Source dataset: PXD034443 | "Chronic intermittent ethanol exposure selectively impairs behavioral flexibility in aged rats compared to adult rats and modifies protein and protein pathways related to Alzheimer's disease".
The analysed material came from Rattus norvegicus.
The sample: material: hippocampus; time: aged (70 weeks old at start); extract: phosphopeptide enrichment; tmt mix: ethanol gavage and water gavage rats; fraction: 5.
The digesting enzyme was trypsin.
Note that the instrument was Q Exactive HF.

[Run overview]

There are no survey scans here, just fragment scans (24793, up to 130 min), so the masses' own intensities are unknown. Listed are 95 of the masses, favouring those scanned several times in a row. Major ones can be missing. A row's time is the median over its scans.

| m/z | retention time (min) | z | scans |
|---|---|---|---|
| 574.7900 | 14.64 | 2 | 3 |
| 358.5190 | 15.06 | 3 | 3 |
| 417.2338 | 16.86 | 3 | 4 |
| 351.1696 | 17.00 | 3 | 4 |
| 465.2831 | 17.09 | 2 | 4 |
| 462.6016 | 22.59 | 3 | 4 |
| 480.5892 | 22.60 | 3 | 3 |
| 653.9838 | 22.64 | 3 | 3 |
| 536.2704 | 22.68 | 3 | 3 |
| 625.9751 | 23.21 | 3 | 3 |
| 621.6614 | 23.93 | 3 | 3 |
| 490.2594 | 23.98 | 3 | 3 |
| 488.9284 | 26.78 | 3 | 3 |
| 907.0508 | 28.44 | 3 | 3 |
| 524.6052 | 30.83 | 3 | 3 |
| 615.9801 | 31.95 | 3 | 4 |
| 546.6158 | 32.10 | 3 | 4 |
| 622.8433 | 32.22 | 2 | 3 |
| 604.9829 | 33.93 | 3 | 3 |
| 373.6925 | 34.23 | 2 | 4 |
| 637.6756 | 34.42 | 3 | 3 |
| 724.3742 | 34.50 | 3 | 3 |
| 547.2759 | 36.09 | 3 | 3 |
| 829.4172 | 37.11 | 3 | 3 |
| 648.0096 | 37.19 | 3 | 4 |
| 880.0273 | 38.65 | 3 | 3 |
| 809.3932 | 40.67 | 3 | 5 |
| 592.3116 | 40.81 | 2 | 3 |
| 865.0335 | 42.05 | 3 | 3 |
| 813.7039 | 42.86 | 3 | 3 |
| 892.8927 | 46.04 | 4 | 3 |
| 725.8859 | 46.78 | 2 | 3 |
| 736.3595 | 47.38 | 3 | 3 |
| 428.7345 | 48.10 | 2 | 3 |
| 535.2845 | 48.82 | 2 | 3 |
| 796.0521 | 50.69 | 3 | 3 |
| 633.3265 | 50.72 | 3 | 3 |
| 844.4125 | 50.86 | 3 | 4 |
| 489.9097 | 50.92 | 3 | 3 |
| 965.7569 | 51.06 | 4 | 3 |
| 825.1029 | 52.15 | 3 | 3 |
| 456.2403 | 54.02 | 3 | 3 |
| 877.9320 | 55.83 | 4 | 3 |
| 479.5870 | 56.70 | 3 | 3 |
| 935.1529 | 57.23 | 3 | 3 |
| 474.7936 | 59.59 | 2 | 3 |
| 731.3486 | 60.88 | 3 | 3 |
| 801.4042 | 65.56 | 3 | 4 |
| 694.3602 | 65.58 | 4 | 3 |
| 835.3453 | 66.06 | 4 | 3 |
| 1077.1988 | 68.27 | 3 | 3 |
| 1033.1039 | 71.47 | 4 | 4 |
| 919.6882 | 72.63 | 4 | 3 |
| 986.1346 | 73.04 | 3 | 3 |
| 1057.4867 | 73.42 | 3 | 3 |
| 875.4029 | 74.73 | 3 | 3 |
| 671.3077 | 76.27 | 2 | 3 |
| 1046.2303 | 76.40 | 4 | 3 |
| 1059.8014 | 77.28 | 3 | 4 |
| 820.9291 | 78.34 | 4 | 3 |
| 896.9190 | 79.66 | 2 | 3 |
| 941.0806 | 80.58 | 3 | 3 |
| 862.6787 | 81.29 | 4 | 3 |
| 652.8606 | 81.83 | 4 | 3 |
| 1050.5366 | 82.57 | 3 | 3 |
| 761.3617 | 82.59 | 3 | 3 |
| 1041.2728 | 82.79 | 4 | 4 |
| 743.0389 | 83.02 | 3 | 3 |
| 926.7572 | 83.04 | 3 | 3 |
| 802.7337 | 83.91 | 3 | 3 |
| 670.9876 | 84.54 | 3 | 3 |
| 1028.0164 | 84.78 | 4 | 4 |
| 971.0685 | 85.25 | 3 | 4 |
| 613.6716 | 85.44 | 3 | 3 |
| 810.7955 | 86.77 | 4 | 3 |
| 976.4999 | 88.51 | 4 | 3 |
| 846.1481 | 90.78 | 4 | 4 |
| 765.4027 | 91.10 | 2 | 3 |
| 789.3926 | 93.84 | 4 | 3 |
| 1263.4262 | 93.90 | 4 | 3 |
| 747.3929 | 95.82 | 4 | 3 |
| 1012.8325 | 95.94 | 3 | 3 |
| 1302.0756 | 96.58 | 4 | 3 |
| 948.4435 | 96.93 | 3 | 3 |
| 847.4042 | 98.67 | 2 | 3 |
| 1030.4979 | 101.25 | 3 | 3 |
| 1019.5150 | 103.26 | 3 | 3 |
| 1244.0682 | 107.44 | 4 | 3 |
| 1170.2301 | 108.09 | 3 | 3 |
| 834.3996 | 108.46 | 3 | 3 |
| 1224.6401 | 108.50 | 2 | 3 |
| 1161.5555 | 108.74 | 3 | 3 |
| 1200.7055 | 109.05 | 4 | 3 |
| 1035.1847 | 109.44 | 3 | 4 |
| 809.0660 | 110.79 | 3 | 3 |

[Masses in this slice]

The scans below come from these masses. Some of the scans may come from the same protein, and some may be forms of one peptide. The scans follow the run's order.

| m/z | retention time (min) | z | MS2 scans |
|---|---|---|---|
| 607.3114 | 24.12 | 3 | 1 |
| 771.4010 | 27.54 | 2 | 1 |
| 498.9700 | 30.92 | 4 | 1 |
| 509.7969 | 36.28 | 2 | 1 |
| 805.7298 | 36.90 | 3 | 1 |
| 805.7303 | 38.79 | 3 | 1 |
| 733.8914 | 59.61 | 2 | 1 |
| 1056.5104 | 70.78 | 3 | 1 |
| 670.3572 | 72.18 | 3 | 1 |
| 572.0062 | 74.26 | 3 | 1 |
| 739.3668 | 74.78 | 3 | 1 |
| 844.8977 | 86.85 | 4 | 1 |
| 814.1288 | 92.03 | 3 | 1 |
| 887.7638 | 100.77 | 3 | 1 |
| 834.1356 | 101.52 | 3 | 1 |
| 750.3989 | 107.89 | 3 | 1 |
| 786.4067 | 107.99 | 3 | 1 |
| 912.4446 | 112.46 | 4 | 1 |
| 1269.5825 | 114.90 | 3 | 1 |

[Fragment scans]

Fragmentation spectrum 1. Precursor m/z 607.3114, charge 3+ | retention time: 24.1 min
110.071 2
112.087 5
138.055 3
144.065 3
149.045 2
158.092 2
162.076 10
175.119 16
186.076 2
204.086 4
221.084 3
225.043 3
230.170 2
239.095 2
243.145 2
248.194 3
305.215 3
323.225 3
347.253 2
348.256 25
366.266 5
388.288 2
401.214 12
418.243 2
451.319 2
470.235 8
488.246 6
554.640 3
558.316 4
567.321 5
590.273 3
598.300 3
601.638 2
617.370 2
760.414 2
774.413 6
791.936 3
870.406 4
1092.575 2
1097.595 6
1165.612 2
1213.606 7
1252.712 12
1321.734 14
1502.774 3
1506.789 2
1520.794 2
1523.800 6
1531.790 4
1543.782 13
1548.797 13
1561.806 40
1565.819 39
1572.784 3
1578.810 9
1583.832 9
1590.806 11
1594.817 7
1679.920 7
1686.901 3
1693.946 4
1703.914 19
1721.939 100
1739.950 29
Peak assignments: 175.119 = y1 +R, 401.214 = y3 +PE, 1252.712 = b5, 158.092 = y1-17, 470.235 = y4-98, 870.406 = y7-98, 1321.734 = b6-98, 774.413 = b8-98^2, 601.638 = precursor-17^3, 112.087 = imm. R-17, 305.215 = intact tag
Proposed peptides:
- [TMTpro]-K[TMTpro]DREDS[Phospho]PER: 90%
From: Clathrin interactor 1 (Clint1, A0A0G2JW94)

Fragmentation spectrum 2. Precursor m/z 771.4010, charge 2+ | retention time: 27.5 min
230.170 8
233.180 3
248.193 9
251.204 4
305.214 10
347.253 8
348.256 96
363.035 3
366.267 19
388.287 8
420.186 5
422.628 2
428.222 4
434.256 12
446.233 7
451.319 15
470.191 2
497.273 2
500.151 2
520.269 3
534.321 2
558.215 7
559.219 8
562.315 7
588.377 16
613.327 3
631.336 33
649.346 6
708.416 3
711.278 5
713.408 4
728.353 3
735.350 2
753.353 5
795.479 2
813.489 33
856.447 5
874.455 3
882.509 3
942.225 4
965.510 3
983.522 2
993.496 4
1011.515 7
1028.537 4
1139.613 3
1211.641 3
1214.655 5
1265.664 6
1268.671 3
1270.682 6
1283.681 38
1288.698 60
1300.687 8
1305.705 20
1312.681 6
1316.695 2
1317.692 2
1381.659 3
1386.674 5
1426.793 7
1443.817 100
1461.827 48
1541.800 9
Peak assignments: 451.319 = y1 +K[TMTpro], 588.377 = y2 +H, 813.489 = y4 +PQ, 434.256 = b1 +[TMTpro]-E, 562.315 = b2 +Q, 795.479 = y4-18, 882.509 = y5-98, 631.336 = b3-98, 856.447 = b5-98, 534.321 = a2, 1541.800 = precursor, 305.214 = intact tag
Proposed peptides:
- [TMTpro]-EQS[Phospho]PQHK[TMTpro]: 99%
From: Leucine zipper protein 1 (Luzp1, Q9ESV1)

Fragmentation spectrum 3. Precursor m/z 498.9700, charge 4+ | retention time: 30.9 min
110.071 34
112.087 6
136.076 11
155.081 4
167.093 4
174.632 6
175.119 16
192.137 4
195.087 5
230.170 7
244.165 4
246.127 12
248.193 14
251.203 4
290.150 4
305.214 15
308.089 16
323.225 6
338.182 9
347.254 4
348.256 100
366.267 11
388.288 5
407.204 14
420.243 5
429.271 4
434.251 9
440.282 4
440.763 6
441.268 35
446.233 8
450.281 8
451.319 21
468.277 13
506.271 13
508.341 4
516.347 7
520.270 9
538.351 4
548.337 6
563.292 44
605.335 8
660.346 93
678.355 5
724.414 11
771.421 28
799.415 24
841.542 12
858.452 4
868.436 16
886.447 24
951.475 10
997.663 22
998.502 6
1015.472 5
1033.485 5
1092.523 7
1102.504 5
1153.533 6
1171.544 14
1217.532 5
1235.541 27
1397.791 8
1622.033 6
Peak assignments: 175.119 = y1 +R, 338.182 = y2 +Y, 468.277 = b1 +[TMTpro]-Y, 605.335 = b2 +H, 799.415 = b4 +GH, 886.447 = b5 +S, 1033.485 = b6 +M[Oxidation], 1235.541 = b8 +SD, 407.204 = y3-98, 506.271 = y4-98, 563.292 = y5-98, 660.346 = y6-98, 868.436 = b5-18, 1015.472 = b6-18, 1102.504 = b7-18, 1171.544 = b8-64, 1217.532 = b8-18, 440.282 = a1, 771.421 = a4, 858.452 = a5, 155.081 = int. PG, 167.093 = int. HG-28, 195.087 = int. HG, 110.071 = imm. H, 112.087 = imm. R-17, 136.076 = imm. Y, 305.214 = intact tag
Proposed peptides:
- [TMTpro]-YHGHSM[Oxidation]SDPGVS[Phospho]YR: 99%
From: Pyruvate dehydrogenase E1 component subunit alpha, somatic form, mitochondrial (Pdha1, P26284)

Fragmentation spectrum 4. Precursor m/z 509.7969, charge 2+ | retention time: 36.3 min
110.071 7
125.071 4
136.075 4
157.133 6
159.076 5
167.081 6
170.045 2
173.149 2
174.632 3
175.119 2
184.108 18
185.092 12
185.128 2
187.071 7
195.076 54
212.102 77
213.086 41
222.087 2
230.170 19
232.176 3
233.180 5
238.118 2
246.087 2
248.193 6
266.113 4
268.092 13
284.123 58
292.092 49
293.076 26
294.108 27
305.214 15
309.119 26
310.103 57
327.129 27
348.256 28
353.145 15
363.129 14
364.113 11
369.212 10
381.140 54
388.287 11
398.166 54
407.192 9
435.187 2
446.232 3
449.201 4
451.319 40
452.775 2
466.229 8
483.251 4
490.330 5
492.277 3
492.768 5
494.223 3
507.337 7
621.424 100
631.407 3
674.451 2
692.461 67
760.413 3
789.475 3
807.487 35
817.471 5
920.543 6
Peak assignments: 451.319 = y1 +K[TMTpro], 621.424 = y3 +IG, 692.461 = y4 +A, 807.487 = y5 +D, 452.775 = y6^2 +P, 212.102 = b2 +NP, 327.129 = b3 +D, 398.166 = b4 +A, 490.330 = y2-18, 674.451 = y4-18, 789.475 = y5-18, 195.076 = b2-17, 309.119 = b3-18, 310.103 = b3-17, 381.140 = b4-17, 494.223 = b5-17, 184.108 = a2, 157.133 = int. AI-28, 159.076 = int. DA-28, 185.092 = int. PD-28, 185.128 = int. AI, 187.071 = int. DA, 213.086 = int. PD, 284.123 = int. PDA, 305.214 = intact tag
Proposed peptides:
- NPDAIGK[TMTpro]: 98%
From: NADH dehydrogenase [ubiquinone] 1 alpha subcomplex subunit 9, mitochondrial (Ndufa9, Q5BK63) (or a close relative)

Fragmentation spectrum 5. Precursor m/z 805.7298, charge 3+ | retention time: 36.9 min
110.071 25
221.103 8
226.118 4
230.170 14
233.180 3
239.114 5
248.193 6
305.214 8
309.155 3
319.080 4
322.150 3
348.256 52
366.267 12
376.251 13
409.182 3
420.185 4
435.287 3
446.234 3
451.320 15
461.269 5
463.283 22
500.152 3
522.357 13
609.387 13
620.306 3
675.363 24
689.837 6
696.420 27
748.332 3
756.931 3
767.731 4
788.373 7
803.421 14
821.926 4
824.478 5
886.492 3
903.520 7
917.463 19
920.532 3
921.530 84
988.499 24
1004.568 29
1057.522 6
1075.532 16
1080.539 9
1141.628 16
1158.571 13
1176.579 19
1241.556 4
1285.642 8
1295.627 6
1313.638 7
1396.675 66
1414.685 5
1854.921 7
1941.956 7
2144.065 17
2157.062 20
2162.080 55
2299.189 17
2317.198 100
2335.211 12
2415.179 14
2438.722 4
Peak assignments: 451.320 = y1 +K[TMTpro], 522.357 = y2 +A, 609.387 = y3 +S, 696.420 = y4 +S, 824.478 = y5 +Q, 921.530 = y6 +P, 461.269 = y6^2, 620.306 = y8^2 +HT[Phospho], 376.251 = b1 +[TMTpro]-A, 463.283 = b2 +S, 675.363 = b4 +PD, 803.421 = b5 +Q, 917.463 = b6 +N, 988.499 = b7 +A, 1075.532 = b8 +S, 1176.579 = b9 +T, 1313.638 = b10 +H, 903.520 = y6-18, 1004.568 = y7-98, 1141.628 = y8-98, 821.926 = y13-98^2, 1854.921 = y15-98, 1941.956 = y16-98, 1057.522 = b8-18, 1158.571 = b9-18, 1295.627 = b10-18, 1396.675 = b11-98, 348.256 = a1, 435.287 = a2, 1285.642 = a10, 2415.179 = precursor, 221.103 = int. TH-18, 226.118 = int. PQ, 239.114 = int. TH, 319.080 = int. HT[Phospho], 110.071 = imm. H, 305.214 = intact tag
Proposed peptides:
- [TMTpro]-ASPDQNASTHT[Phospho]PQSSAK[TMTpro]: 99%
From: Clathrin interactor 1 (Clint1, A0A0G2JW94)

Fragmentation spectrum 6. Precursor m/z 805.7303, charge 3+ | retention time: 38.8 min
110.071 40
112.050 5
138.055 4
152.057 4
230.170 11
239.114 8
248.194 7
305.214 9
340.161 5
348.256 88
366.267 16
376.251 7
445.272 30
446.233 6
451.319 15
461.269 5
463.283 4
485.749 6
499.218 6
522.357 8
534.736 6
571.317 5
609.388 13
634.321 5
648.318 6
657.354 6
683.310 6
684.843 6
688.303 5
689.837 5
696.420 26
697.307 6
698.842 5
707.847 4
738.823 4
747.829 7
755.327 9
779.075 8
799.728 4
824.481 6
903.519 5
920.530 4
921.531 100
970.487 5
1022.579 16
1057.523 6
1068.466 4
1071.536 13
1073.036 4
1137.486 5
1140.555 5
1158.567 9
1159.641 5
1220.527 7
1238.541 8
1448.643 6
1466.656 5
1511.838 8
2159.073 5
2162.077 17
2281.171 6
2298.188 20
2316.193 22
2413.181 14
The same precursor as scan 5, but 2 min later. A modification may sit on another residue here, which would move the fragments between the two sites. Recurring here: that scan's b1, y1, y2, y3, y4, y5, y6 and y6^2.
Peak assignments: 451.319 = y1 +K[TMTpro], 522.357 = y2 +A, 609.388 = y3 +S, 696.420 = y4 +S, 824.481 = y5 +Q, 921.531 = y6 +P, 461.269 = y6^2, 1022.579 = y7 +T, 1159.641 = y8 +H, 376.251 = b1 +[TMTpro]-A, 755.327 = b4 +S[Phospho]PD, 1068.466 = b7 +QNA, 697.307 = b10^2 +STH, 747.829 = b11^2 +T, 903.519 = y6-18, 571.317 = y8-18^2, 445.272 = b2-98, 657.354 = b4-98, 970.487 = b7-98, 1057.523 = b8-98, 1137.486 = b8-18, 1158.567 = b9-98, 1238.541 = b9-18, 648.318 = b10-98^2, 688.303 = b10-18^2, 698.842 = b11-98^2, 738.823 = b11-18^2, 348.256 = a1, 799.728 = precursor-18^3, 239.114 = int. TH, 340.161 = int. THT, 110.071 = imm. H, 305.214 = intact tag
Proposed peptides:
- [TMTpro]-AS[Phospho]PDQNASTHTPQSSAK[TMTpro]: 99%
From: Clathrin interactor 1 (Clint1, A0A0G2JW94)

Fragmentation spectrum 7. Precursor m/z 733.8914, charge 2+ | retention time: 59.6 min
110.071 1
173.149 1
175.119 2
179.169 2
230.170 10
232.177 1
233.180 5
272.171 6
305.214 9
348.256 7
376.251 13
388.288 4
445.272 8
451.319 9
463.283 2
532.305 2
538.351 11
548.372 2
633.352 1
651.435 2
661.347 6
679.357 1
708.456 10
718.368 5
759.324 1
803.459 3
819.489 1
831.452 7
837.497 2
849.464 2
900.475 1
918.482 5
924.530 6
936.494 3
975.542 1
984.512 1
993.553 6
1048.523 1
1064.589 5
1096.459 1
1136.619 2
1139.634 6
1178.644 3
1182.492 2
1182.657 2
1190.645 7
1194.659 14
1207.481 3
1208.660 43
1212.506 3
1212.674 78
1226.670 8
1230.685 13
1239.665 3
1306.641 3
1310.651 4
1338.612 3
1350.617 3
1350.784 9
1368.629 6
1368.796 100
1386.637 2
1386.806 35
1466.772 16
Peak assignments: 451.319 = y1 +K[TMTpro], 538.351 = y2 +S, 651.435 = y3 +L, 708.456 = y4 +G, 837.497 = y5 +E, 924.530 = y6 +S, 376.251 = b1 +[TMTpro]-A, 759.324 = b4 +S[Phospho]SE, 819.489 = y5-18, 993.553 = y7-98, 445.272 = b2-98, 532.305 = b3-98, 661.347 = b4-98, 718.368 = b5-98, 831.452 = b6-98, 918.482 = b7-98, 348.256 = a1, 1466.772 = precursor, 305.214 = intact tag
Proposed peptides:
- [TMTpro]-AS[Phospho]SEGLSK[TMTpro]: 70%
- [TMTpro]-ASS[Phospho]EGLSK[TMTpro]: 30%
The doubt is over which residue is modified.
From: Leucine zipper protein 1 (Luzp1, Q9ESV1)

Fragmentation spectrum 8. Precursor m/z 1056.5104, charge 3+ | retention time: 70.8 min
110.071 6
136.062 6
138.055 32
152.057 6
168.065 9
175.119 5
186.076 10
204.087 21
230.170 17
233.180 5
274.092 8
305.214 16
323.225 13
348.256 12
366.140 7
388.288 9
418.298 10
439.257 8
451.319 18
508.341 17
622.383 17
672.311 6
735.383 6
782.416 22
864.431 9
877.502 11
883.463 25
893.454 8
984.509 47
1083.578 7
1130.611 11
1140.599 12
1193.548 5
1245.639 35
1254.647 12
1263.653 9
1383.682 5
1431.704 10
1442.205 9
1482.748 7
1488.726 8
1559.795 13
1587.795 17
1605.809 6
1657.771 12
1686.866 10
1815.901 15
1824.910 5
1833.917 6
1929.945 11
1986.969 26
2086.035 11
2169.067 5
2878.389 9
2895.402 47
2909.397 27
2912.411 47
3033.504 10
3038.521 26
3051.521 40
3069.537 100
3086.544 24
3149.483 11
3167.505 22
Peak assignments: 451.319 = y1 +K[TMTpro], 508.341 = y2 +G, 622.383 = y3 +N, 782.416 = y4 +C[Carbamidomethyl], 883.463 = y5 +T, 984.509 = y6 +T, 1083.578 = y7 +V, 1140.599 = y8 +G, 1254.647 = y9 +N, 1383.682 = y10 +E, 1482.748 = y11 +V, 1824.910 = y15, 418.298 = b1 +[TMTpro]-L, 877.502 = b5, 439.257 = b5^2, 672.311 = b9^2, 1193.548 = b20^2, 1130.611 = b8-98, 1245.639 = b9-98, 1431.704 = b11-98, 1488.726 = b12-98, 1587.795 = b13-98, 1686.866 = b14-98, 1815.901 = b15-98, 1929.945 = b16-98, 1986.969 = b17-98, 2086.035 = b18-98, 3167.505 = precursor, 305.214 = intact tag
Proposed peptides:
- [TMTpro]-LSSERPS[Phospho]SDGEGVVENGVTTC[Carbamidomethyl]NGK[TMTpro]: 55%
- [TMTpro]-LSSERPSS[Phospho]DGEGVVENGVTTC[Carbamidomethyl]NGK[TMTpro]: 45%
The doubt is over which residue is modified.
From: Actin filament-associated protein 1 (Afap1, Q8VH46)

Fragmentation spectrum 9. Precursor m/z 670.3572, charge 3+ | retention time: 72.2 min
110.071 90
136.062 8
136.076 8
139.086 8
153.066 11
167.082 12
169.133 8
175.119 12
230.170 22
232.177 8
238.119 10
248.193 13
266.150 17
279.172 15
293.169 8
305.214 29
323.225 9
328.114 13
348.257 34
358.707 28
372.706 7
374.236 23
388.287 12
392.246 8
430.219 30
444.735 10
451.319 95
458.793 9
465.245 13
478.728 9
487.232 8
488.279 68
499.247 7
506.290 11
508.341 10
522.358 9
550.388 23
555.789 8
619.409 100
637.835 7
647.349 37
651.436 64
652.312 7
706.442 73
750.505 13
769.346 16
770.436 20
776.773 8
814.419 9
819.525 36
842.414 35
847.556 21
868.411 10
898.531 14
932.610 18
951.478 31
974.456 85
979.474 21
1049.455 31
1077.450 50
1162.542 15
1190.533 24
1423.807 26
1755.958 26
Peak assignments: 451.319 = y1 +K[TMTpro], 522.358 = y2 +A, 619.409 = y3 +P, 706.442 = y4 +S, 819.525 = y5 +L, 932.610 = y6 +L, 1423.807 = y10, 1077.450 = b7, 1190.533 = b8 +L, 652.312 = b9^2 +L, 488.279 = b3-98, 842.414 = b6-98, 979.474 = b7-98, 1049.455 = a7, 1162.542 = a8, 110.071 = imm. H, 305.214 = intact tag
Proposed peptides:
- [TMTpro]-GGS[Phospho]PPC[Carbamidomethyl]HLLSPAK[TMTpro]: 99%
From: Shroom family member 3 (Shroom3, A0ABK0LXV9)

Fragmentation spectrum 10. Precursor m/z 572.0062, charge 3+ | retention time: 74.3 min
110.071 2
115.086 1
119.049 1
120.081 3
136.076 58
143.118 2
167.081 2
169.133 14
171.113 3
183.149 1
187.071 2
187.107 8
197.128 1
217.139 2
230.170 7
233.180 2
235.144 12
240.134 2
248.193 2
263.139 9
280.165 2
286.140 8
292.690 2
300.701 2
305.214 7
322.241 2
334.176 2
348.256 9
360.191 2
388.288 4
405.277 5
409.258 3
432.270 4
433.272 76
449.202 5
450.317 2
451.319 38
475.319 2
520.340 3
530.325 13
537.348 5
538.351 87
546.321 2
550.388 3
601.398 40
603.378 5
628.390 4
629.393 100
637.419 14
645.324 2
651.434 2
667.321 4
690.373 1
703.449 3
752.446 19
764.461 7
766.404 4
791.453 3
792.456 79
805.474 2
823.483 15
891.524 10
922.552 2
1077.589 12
Peak assignments: 451.319 = y1 +K[TMTpro], 538.351 = y2 +S, 637.419 = y3 +V, 752.446 = y4 +D, 823.483 = y5 +A, 922.552 = y6 +V, 433.272 = b1 +[TMTpro]-Q, 530.325 = b2 +P, 629.393 = b3 +V, 792.456 = b4 +Y, 891.524 = b5 +V, 1077.589 = b7 +AD, 520.340 = y2-18, 805.474 = y5-18, 405.277 = a1, 601.398 = a3, 764.461 = a4, 143.118 = int. VA-28, 169.133 = int. PV-28, 171.113 = int. VA, 187.071 = int. AD, 187.107 = int. VS, 197.128 = int. PV, 235.144 = int. VY-28, 263.139 = int. VY, 286.140 = int. VAD, 334.176 = int. YVA, 360.191 = int. PVY, 449.202 = int. YVAD, 645.324 = int. PVYVAD, 136.076 = imm. Y, 305.214 = intact tag
Proposed peptides:
- [TMTpro]-QPVYVADVSK[TMTpro]: 99%
From: NADH dehydrogenase [ubiquinone] 1 alpha subcomplex subunit 9, mitochondrial (Ndufa9, Q5BK63)

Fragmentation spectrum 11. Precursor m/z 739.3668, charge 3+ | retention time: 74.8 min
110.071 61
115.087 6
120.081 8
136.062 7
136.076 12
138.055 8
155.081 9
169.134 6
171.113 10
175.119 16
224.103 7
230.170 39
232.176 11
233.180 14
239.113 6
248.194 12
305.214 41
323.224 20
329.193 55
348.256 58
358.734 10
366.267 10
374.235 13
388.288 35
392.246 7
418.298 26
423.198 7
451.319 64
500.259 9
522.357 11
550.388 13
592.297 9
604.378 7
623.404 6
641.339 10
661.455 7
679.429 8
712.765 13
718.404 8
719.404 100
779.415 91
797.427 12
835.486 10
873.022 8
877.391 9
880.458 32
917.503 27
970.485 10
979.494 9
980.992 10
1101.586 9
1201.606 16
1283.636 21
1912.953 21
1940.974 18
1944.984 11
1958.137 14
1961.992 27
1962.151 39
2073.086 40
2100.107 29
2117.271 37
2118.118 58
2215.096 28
Peak assignments: 175.119 = y1 +R, 329.193 = y3 +PG, 877.391 = y9, 418.298 = b1 +[TMTpro]-I, 604.378 = b2 +W, 719.404 = b3 +D, 917.503 = b5 +PT, 1101.586 = b7 +PS, 779.415 = y9-98, 880.458 = y10-98, 1201.606 = y13-98, 423.198 = int. TPSH, 110.071 = imm. H, 305.214 = intact tag
Proposed peptides:
- [TMTpro]-IWDPTPSHTPAGAAT[Phospho]PGR: 95%
From: Splicing factor 3B subunit 1 (Sf3b1, G3V7T6)

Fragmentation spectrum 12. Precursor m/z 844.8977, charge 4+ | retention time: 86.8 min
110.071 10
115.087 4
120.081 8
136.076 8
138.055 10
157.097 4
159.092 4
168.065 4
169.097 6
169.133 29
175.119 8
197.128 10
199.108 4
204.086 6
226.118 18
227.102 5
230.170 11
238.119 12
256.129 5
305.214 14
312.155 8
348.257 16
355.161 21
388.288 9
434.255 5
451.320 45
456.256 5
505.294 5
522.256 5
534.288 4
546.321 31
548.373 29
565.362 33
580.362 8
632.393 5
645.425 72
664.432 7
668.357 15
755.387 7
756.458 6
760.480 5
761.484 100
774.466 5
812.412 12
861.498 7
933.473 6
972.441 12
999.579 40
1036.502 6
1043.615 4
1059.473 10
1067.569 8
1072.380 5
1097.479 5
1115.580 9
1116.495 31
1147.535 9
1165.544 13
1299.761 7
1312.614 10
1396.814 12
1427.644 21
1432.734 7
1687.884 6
Peak assignments: 451.320 = y1 +K[TMTpro], 565.362 = y2 +N, 664.432 = y3 +V, 761.484 = y4 +P, 1299.761 = y10, 1396.814 = y11 +P, 434.255 = b1 +[TMTpro]-E, 505.294 = b2 +A, 668.357 = b3 +Y, 755.387 = b4 +S, 812.412 = b5 +G, 972.441 = b6 +C[Carbamidomethyl], 1059.473 = b7 +S, 1116.495 = b8 +G, 1312.614 = b10 +PV, 1427.644 = b11 +D, 238.119 = int. PSA-18, 256.129 = int. PSA, 312.155 = int. PVD, 136.076 = imm. Y, 305.214 = intact tag
Proposed peptides:
- [TMTpro]-EAYSGC[Carbamidomethyl]SGPVDPEC[Carbamidomethyl]S[Phospho]PPPSASVPVNK[TMTpro]: 98%
From: Actin filament-associated protein 1 (Afap1, Q8VH46)

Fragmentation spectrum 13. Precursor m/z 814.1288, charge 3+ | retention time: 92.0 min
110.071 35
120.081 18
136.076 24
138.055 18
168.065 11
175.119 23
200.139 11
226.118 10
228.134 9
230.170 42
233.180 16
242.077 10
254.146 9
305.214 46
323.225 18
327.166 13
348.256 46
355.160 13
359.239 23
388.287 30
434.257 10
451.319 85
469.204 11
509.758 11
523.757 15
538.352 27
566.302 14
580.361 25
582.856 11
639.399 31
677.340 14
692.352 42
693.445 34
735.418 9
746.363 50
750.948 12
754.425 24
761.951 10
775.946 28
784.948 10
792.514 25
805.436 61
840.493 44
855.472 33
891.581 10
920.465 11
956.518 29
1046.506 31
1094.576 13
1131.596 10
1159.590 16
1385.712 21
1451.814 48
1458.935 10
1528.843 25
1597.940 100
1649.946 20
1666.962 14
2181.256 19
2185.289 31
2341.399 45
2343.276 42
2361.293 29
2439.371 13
Peak assignments: 451.319 = y1 +K[TMTpro], 580.361 = y2 +E, 693.445 = y3 +L, 792.514 = y4 +V, 891.581 = y5 +V, 582.856 = b6-98^2, 1451.814 = b9-98, 775.946 = b10-98^2, 1649.946 = b11-98, 305.214 = intact tag
Proposed peptides:
- [TMTpro]-K[TMTpro]IMGGS[Phospho]GTEVVLEK[TMTpro]: 90%
From: Leucine zipper protein 1 (Luzp1, Q9ESV1)

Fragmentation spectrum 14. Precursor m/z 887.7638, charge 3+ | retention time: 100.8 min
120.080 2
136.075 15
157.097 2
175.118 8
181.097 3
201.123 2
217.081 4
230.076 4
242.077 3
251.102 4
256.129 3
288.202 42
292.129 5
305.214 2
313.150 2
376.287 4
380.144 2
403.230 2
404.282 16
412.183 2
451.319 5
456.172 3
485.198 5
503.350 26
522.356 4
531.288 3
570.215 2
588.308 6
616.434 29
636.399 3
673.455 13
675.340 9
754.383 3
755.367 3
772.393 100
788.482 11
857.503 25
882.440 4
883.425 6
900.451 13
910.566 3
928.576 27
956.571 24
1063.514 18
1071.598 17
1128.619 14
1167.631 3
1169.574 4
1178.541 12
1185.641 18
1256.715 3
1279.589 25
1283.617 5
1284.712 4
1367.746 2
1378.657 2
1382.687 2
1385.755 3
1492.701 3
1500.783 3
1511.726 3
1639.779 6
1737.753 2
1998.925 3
Peak assignments: 175.118 = y1 +R, 288.202 = y2 +I, 403.230 = y3 +D, 531.288 = y5 +GA, 588.308 = y6 +G, 675.340 = y7 +S, 772.393 = y8 +P, 900.451 = y9 +Q, 1063.514 = y10 +Y, 1178.541 = y11 +D, 1279.589 = y12 +T, 1378.657 = y13 +V, 1492.701 = y15 +GG, 404.282 = b1 +[TMTpro]-V, 503.350 = b2 +V, 616.434 = b3 +L, 673.455 = b4 +G, 788.482 = b5 +D, 1169.574 = b8 +S[Phospho]VD, 1283.617 = b10 +GG, 1382.687 = b11 +V, 754.383 = y8-18, 755.367 = y8-17, 882.440 = y9-18, 883.425 = y9-17, 857.503 = b6-98, 956.571 = b7-98, 1071.598 = b8-98, 1128.619 = b9-98, 1185.641 = b10-98, 1284.712 = b11-98, 1385.755 = b12-98, 1500.783 = b13-98, 376.287 = a1, 157.097 = int. GV, 201.123 = int. VT, 217.081 = int. TD, 230.076 = int. DGG, 292.129 = int. YQ, 313.150 = int. QPS, 380.144 = int. TDY, 485.198 = int. PSGGAD, 136.075 = imm. Y, 305.214 = intact tag
Proposed peptides:
- [TMTpro]-VVLGDS[Phospho]VDGGVTDYQPSGGADIR: 99%
From: Guided entry of tail-anchored proteins factor CAMLG (Camlg, Q6DGG9)

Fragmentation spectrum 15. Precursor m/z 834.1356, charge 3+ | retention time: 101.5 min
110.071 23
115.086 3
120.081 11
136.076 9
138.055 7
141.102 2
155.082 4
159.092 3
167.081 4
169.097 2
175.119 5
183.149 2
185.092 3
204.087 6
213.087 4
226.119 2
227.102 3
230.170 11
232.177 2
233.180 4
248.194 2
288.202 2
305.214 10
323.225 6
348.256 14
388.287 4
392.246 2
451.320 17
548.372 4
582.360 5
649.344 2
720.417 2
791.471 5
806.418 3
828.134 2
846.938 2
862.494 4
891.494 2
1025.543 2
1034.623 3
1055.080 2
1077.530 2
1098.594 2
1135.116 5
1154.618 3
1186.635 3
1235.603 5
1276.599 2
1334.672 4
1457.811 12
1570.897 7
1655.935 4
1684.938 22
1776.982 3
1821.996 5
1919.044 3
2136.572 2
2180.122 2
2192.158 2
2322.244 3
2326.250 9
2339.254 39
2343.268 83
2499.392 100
Peak assignments: 451.320 = y1 +K[TMTpro], 582.360 = y2 +M, 1034.623 = y6, 1055.080 = y17^2, 392.246 = b1 +[TMTpro]-S, 720.417 = b5, 862.494 = b7 +AA, 846.938 = b14^2, 1919.044 = b16 +LI, 1025.543 = b17^2 +M, 828.134 = precursor-18^3, 305.214 = intact tag
Proposed peptides:
- [TMTpro]-SGTGIAAMSVMRPELIMK[TMTpro]: 90%
From: V-type proton ATPase 16 kDa proteolipid subunit c (Atp6v0c, P63081)

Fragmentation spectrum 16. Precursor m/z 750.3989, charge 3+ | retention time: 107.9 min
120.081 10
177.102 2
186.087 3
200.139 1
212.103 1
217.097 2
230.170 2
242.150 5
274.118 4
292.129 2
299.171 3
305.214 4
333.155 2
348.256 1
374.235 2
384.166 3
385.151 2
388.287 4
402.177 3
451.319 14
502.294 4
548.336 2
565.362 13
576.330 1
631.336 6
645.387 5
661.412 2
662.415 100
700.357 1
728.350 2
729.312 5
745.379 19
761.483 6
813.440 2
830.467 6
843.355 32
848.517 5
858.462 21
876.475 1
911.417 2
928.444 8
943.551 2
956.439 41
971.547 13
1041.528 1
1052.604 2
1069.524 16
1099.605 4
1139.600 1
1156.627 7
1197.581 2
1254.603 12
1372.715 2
Peak assignments: 451.319 = y1 +K[TMTpro], 565.362 = y2 +N, 662.415 = y3 +P, 761.483 = y4 +V, 848.517 = y5 +S, 1052.604 = y7 +GF, 729.312 = b3 +[TMTpro]-S[Phospho]QE, 843.355 = b4 +N, 956.439 = b5 +I, 1069.524 = b6 +L, 1197.581 = b7 +Q, 1254.603 = b8 +G, 548.336 = y2-17, 645.387 = y3-17, 502.294 = b2-98, 631.336 = b3-98, 745.379 = b4-98, 858.462 = b5-98, 971.547 = b6-98, 1099.605 = b7-98, 1156.627 = b8-98, 928.444 = a5, 1041.528 = a6, 186.087 = int. QG, 212.103 = int. PN, 242.150 = int. LQ, 274.118 = int. GFS-18, 292.129 = int. GFS, 299.171 = int. LQG, 333.155 = int. QGF, 120.081 = imm. F, 305.214 = intact tag
Proposed peptides:
- [TMTpro]-S[Phospho]QENILQGFSVPNK[TMTpro]: 99%
From: Leucine zipper protein 1 (Luzp1, Q9ESV1)

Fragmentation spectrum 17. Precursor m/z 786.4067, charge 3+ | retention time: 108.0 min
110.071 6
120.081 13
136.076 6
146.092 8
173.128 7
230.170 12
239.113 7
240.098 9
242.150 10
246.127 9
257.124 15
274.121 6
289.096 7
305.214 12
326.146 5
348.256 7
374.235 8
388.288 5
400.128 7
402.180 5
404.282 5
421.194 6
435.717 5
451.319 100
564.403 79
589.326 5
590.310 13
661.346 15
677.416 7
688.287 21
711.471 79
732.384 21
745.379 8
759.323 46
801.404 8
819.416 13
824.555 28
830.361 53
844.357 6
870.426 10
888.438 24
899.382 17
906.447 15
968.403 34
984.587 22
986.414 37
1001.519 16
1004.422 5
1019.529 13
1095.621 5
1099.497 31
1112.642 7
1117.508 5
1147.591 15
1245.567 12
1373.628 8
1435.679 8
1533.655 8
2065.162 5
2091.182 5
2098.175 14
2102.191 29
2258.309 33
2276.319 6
Peak assignments: 451.319 = y1 +K[TMTpro], 564.403 = y2 +L, 711.471 = y3 +F, 824.555 = y4 +L, 984.587 = y5 +C[Carbamidomethyl], 1112.642 = y6 +Q, 688.287 = b3 +[TMTpro]-S[Phospho]SE, 759.323 = b4 +A, 830.361 = b5 +A, 1004.422 = b7 +SS, 1117.508 = b8 +I, 1245.567 = b9 +Q, 1373.628 = b10 +Q, 1533.655 = b11 +C[Carbamidomethyl], 1095.621 = y6-17, 590.310 = b3-98, 661.346 = b4-98, 732.384 = b5-98, 819.416 = b6-98, 899.382 = b6-18, 906.447 = b7-98, 986.414 = b7-18, 1019.529 = b8-98, 1099.497 = b8-18, 1147.591 = b9-98, 1435.679 = b11-98, 242.150 = int. IQ, 246.127 = int. C[Carbamidomethyl]L-28, 257.124 = int. QQ, 274.121 = int. C[Carbamidomethyl]L, 289.096 = int. QC[Carbamidomethyl], 402.180 = int. QC[Carbamidomethyl]L, 120.081 = imm. F, 305.214 = intact tag
Proposed peptides:
- [TMTpro]-S[Phospho]SEAASSIQQC[Carbamidomethyl]LFLK[TMTpro]: 70%
- [TMTpro]-SS[Phospho]EAASSIQQC[Carbamidomethyl]LFLK[TMTpro]: 25%
The doubt is over which residue is modified.
From: E3 ubiquitin-protein ligase TRIM32 (Trim32, Q66H79)

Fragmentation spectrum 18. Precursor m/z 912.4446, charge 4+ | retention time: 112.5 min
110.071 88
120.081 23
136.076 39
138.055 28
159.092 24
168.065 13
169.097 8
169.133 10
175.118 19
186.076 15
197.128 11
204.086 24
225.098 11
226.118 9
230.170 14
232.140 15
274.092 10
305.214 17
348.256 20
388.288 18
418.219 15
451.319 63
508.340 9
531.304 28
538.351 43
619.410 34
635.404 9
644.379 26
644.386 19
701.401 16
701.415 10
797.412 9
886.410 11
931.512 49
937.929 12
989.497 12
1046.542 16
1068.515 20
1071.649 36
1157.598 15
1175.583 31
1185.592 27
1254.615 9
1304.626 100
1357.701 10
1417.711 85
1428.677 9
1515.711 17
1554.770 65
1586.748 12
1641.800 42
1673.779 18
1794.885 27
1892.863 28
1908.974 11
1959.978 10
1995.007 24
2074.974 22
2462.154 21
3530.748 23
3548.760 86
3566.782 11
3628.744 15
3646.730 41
Peak assignments: 175.118 = y1 +R, 232.140 = y2 +G, 418.219 = y3 +W, 531.304 = y4 +L, 644.386 = y5 +I, 931.512 = y7 +TW, 1046.542 = y8 +D, 1175.583 = y9 +E, 1304.626 = y10 +E, 1417.711 = y11 +L, 1554.770 = y12 +H, 1641.800 = y13 +S, 2462.154 = y22, 886.410 = b5, 1185.592 = b8 +SLV, 1892.863 = b16, 644.379 = b3-98, 701.401 = b4-98, 1068.515 = b7-18, 1254.615 = b9-18, 1428.677 = b11-18, 1515.711 = b12-18, 1586.748 = b13-18, 1673.779 = b14-18, 797.412 = b14-98^2, 1794.885 = b16-98, 937.929 = b16-18^2, 1995.007 = b18-98, 2074.974 = b18-18, 1157.598 = a8, 3646.730 = precursor, 225.098 = int. SH, 110.071 = imm. H, 159.092 = imm. W, 305.214 = intact tag
Proposed peptides:
- [TMTpro]-RNS[Phospho]GSSLVSSSSASSNLSHLEEDTWILWGR: 75%
- [TMTpro]-RNSGS[Phospho]SLVSSSSASSNLSHLEEDTWILWGR: 20%
The doubt is over which residue is modified.
From: Ecotropic viral integration site 5-like (Evi5l, A0A0G2K1A4)

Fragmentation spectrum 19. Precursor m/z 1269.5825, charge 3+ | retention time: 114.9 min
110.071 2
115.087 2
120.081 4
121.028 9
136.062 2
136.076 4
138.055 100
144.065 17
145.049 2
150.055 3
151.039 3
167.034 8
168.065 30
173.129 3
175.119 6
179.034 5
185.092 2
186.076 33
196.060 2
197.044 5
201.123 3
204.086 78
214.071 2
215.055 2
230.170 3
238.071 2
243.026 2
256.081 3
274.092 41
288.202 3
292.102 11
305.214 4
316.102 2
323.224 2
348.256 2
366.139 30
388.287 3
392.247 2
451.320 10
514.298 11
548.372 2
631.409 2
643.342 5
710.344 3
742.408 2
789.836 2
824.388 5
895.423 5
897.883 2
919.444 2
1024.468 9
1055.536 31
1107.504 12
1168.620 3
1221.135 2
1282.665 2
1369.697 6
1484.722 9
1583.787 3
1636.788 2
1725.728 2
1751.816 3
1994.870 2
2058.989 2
Peak assignments: 175.119 = y1 +R, 288.202 = y2 +L, 514.298 = y4 +PE, 643.342 = y5 +E, 742.408 = y6 +V, 1055.536 = y9 +PSE, 1168.620 = y10 +L, 1282.665 = y11 +N, 1369.697 = y12 +S, 1484.722 = y13 +D, 1583.787 = y14 +V, 392.247 = b1 +[TMTpro]-S, 710.344 = b4 +C[Carbamidomethyl]GT, 824.388 = b5 +N, 895.423 = b6 +A, 1024.468 = b7 +E, 1107.504 = b8-98, 1725.728 = b14-98, 120.081 = imm. F, 305.214 = intact tag
Proposed peptides:
- [TMTpro]-SC[Carbamidomethyl]GTNAET[Phospho]PSGDDFSLSLVDSNLPSEVEPELR: 90%
- [TMTpro]-SC[Carbamidomethyl]GTNAETPS[Phospho]GDDFSLSLVDSNLPSEVEPELR: 10%
The doubt is over which residue is modified.
From: Similar to human chromosome 17 open reading frame 75 (C10h17orf75, D3ZEJ9)

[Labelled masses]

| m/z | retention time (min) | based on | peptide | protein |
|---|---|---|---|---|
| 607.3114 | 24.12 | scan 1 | [TMTpro]-K[TMTpro]DREDS[Phospho]PER | Clint1 |
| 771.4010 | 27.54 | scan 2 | [TMTpro]-EQS[Phospho]PQHK[TMTpro] | Luzp1 |
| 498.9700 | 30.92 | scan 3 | [TMTpro]-YHGHSM[Oxidation]SDPGVS[Phospho]YR | Pdha1 |
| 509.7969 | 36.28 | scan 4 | NPDAIGK[TMTpro] | Ndufa9 (or a close relative) |
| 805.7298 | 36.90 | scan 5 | [TMTpro]-ASPDQNASTHT[Phospho]PQSSAK[TMTpro] | Clint1 |
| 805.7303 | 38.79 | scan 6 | [TMTpro]-AS[Phospho]PDQNASTHTPQSSAK[TMTpro] | Clint1 |
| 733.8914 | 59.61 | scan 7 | [TMTpro]-AS[Phospho]SEGLSK[TMTpro] (site uncertain) | Luzp1 |
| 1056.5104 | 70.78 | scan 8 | [TMTpro]-LSSERPS[Phospho]SDGEGVVENGVTTC[Carbamidomethyl]NGK[TMTpro] (site uncertain) | Afap1 |
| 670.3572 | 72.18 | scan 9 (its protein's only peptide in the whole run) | [TMTpro]-GGS[Phospho]PPC[Carbamidomethyl]HLLSPAK[TMTpro] | Shroom3 (rests on one peptide) |
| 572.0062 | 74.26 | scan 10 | [TMTpro]-QPVYVADVSK[TMTpro] | Ndufa9 |
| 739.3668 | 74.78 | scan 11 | [TMTpro]-IWDPTPSHTPAGAAT[Phospho]PGR | Sf3b1 |
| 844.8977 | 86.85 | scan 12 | [TMTpro]-EAYSGC[Carbamidomethyl]SGPVDPEC[Carbamidomethyl]S[Phospho]PPPSASVPVNK[TMTpro] | Afap1 |
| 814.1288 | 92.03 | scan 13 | [TMTpro]-K[TMTpro]IMGGS[Phospho]GTEVVLEK[TMTpro] | Luzp1 |
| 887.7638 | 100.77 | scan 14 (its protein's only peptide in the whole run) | [TMTpro]-VVLGDS[Phospho]VDGGVTDYQPSGGADIR | Camlg (rests on one peptide) |
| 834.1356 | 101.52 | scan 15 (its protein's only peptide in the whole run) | [TMTpro]-SGTGIAAMSVMRPELIMK[TMTpro] | Atp6v0c (rests on one peptide) |
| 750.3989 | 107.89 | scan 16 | [TMTpro]-S[Phospho]QENILQGFSVPNK[TMTpro] | Luzp1 |
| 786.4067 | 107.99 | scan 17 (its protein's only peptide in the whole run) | [TMTpro]-S[Phospho]SEAASSIQQC[Carbamidomethyl]LFLK[TMTpro] (site uncertain) | Trim32 (rests on one peptide) |
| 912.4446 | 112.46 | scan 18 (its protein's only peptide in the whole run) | [TMTpro]-RNS[Phospho]GSSLVSSSSASSNLSHLEEDTWILWGR (site uncertain) | Evi5l (rests on one peptide) |
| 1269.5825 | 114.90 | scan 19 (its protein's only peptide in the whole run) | [TMTpro]-SC[Carbamidomethyl]GTNAET[Phospho]PSGDDFSLSLVDSNLPSEVEPELR (site uncertain) | C10h17orf75 (rests on one peptide) |

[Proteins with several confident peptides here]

- Scans 1, 5 and 6: 2 peptides of Clathrin interactor 1 (Clint1, A0A0G2JW94). These scans cover residues 222-230 and 298-314 of its 623 residues.
- Scans 2, 7, 13 and 16: 4 peptides of Leucine zipper protein 1 (Luzp1, Q9ESV1). These scans cover residues 393-399, 574-581, 612-625 and 768-781 of its 1051 residues.
- Scans 4 and 10: 2 peptides of NADH dehydrogenase [ubiquinone] 1 alpha subcomplex subunit 9, mitochondrial (Ndufa9, Q5BK63). These scans cover residues 238-247 and 255-261 of its 377 residues. 1 of the peptides could also come from a close relative.
- Scans 8 and 12: 2 peptides of Actin filament-associated protein 1 (Afap1, Q8VH46). These scans cover residues 245-270 and 277-300 of its 731 residues.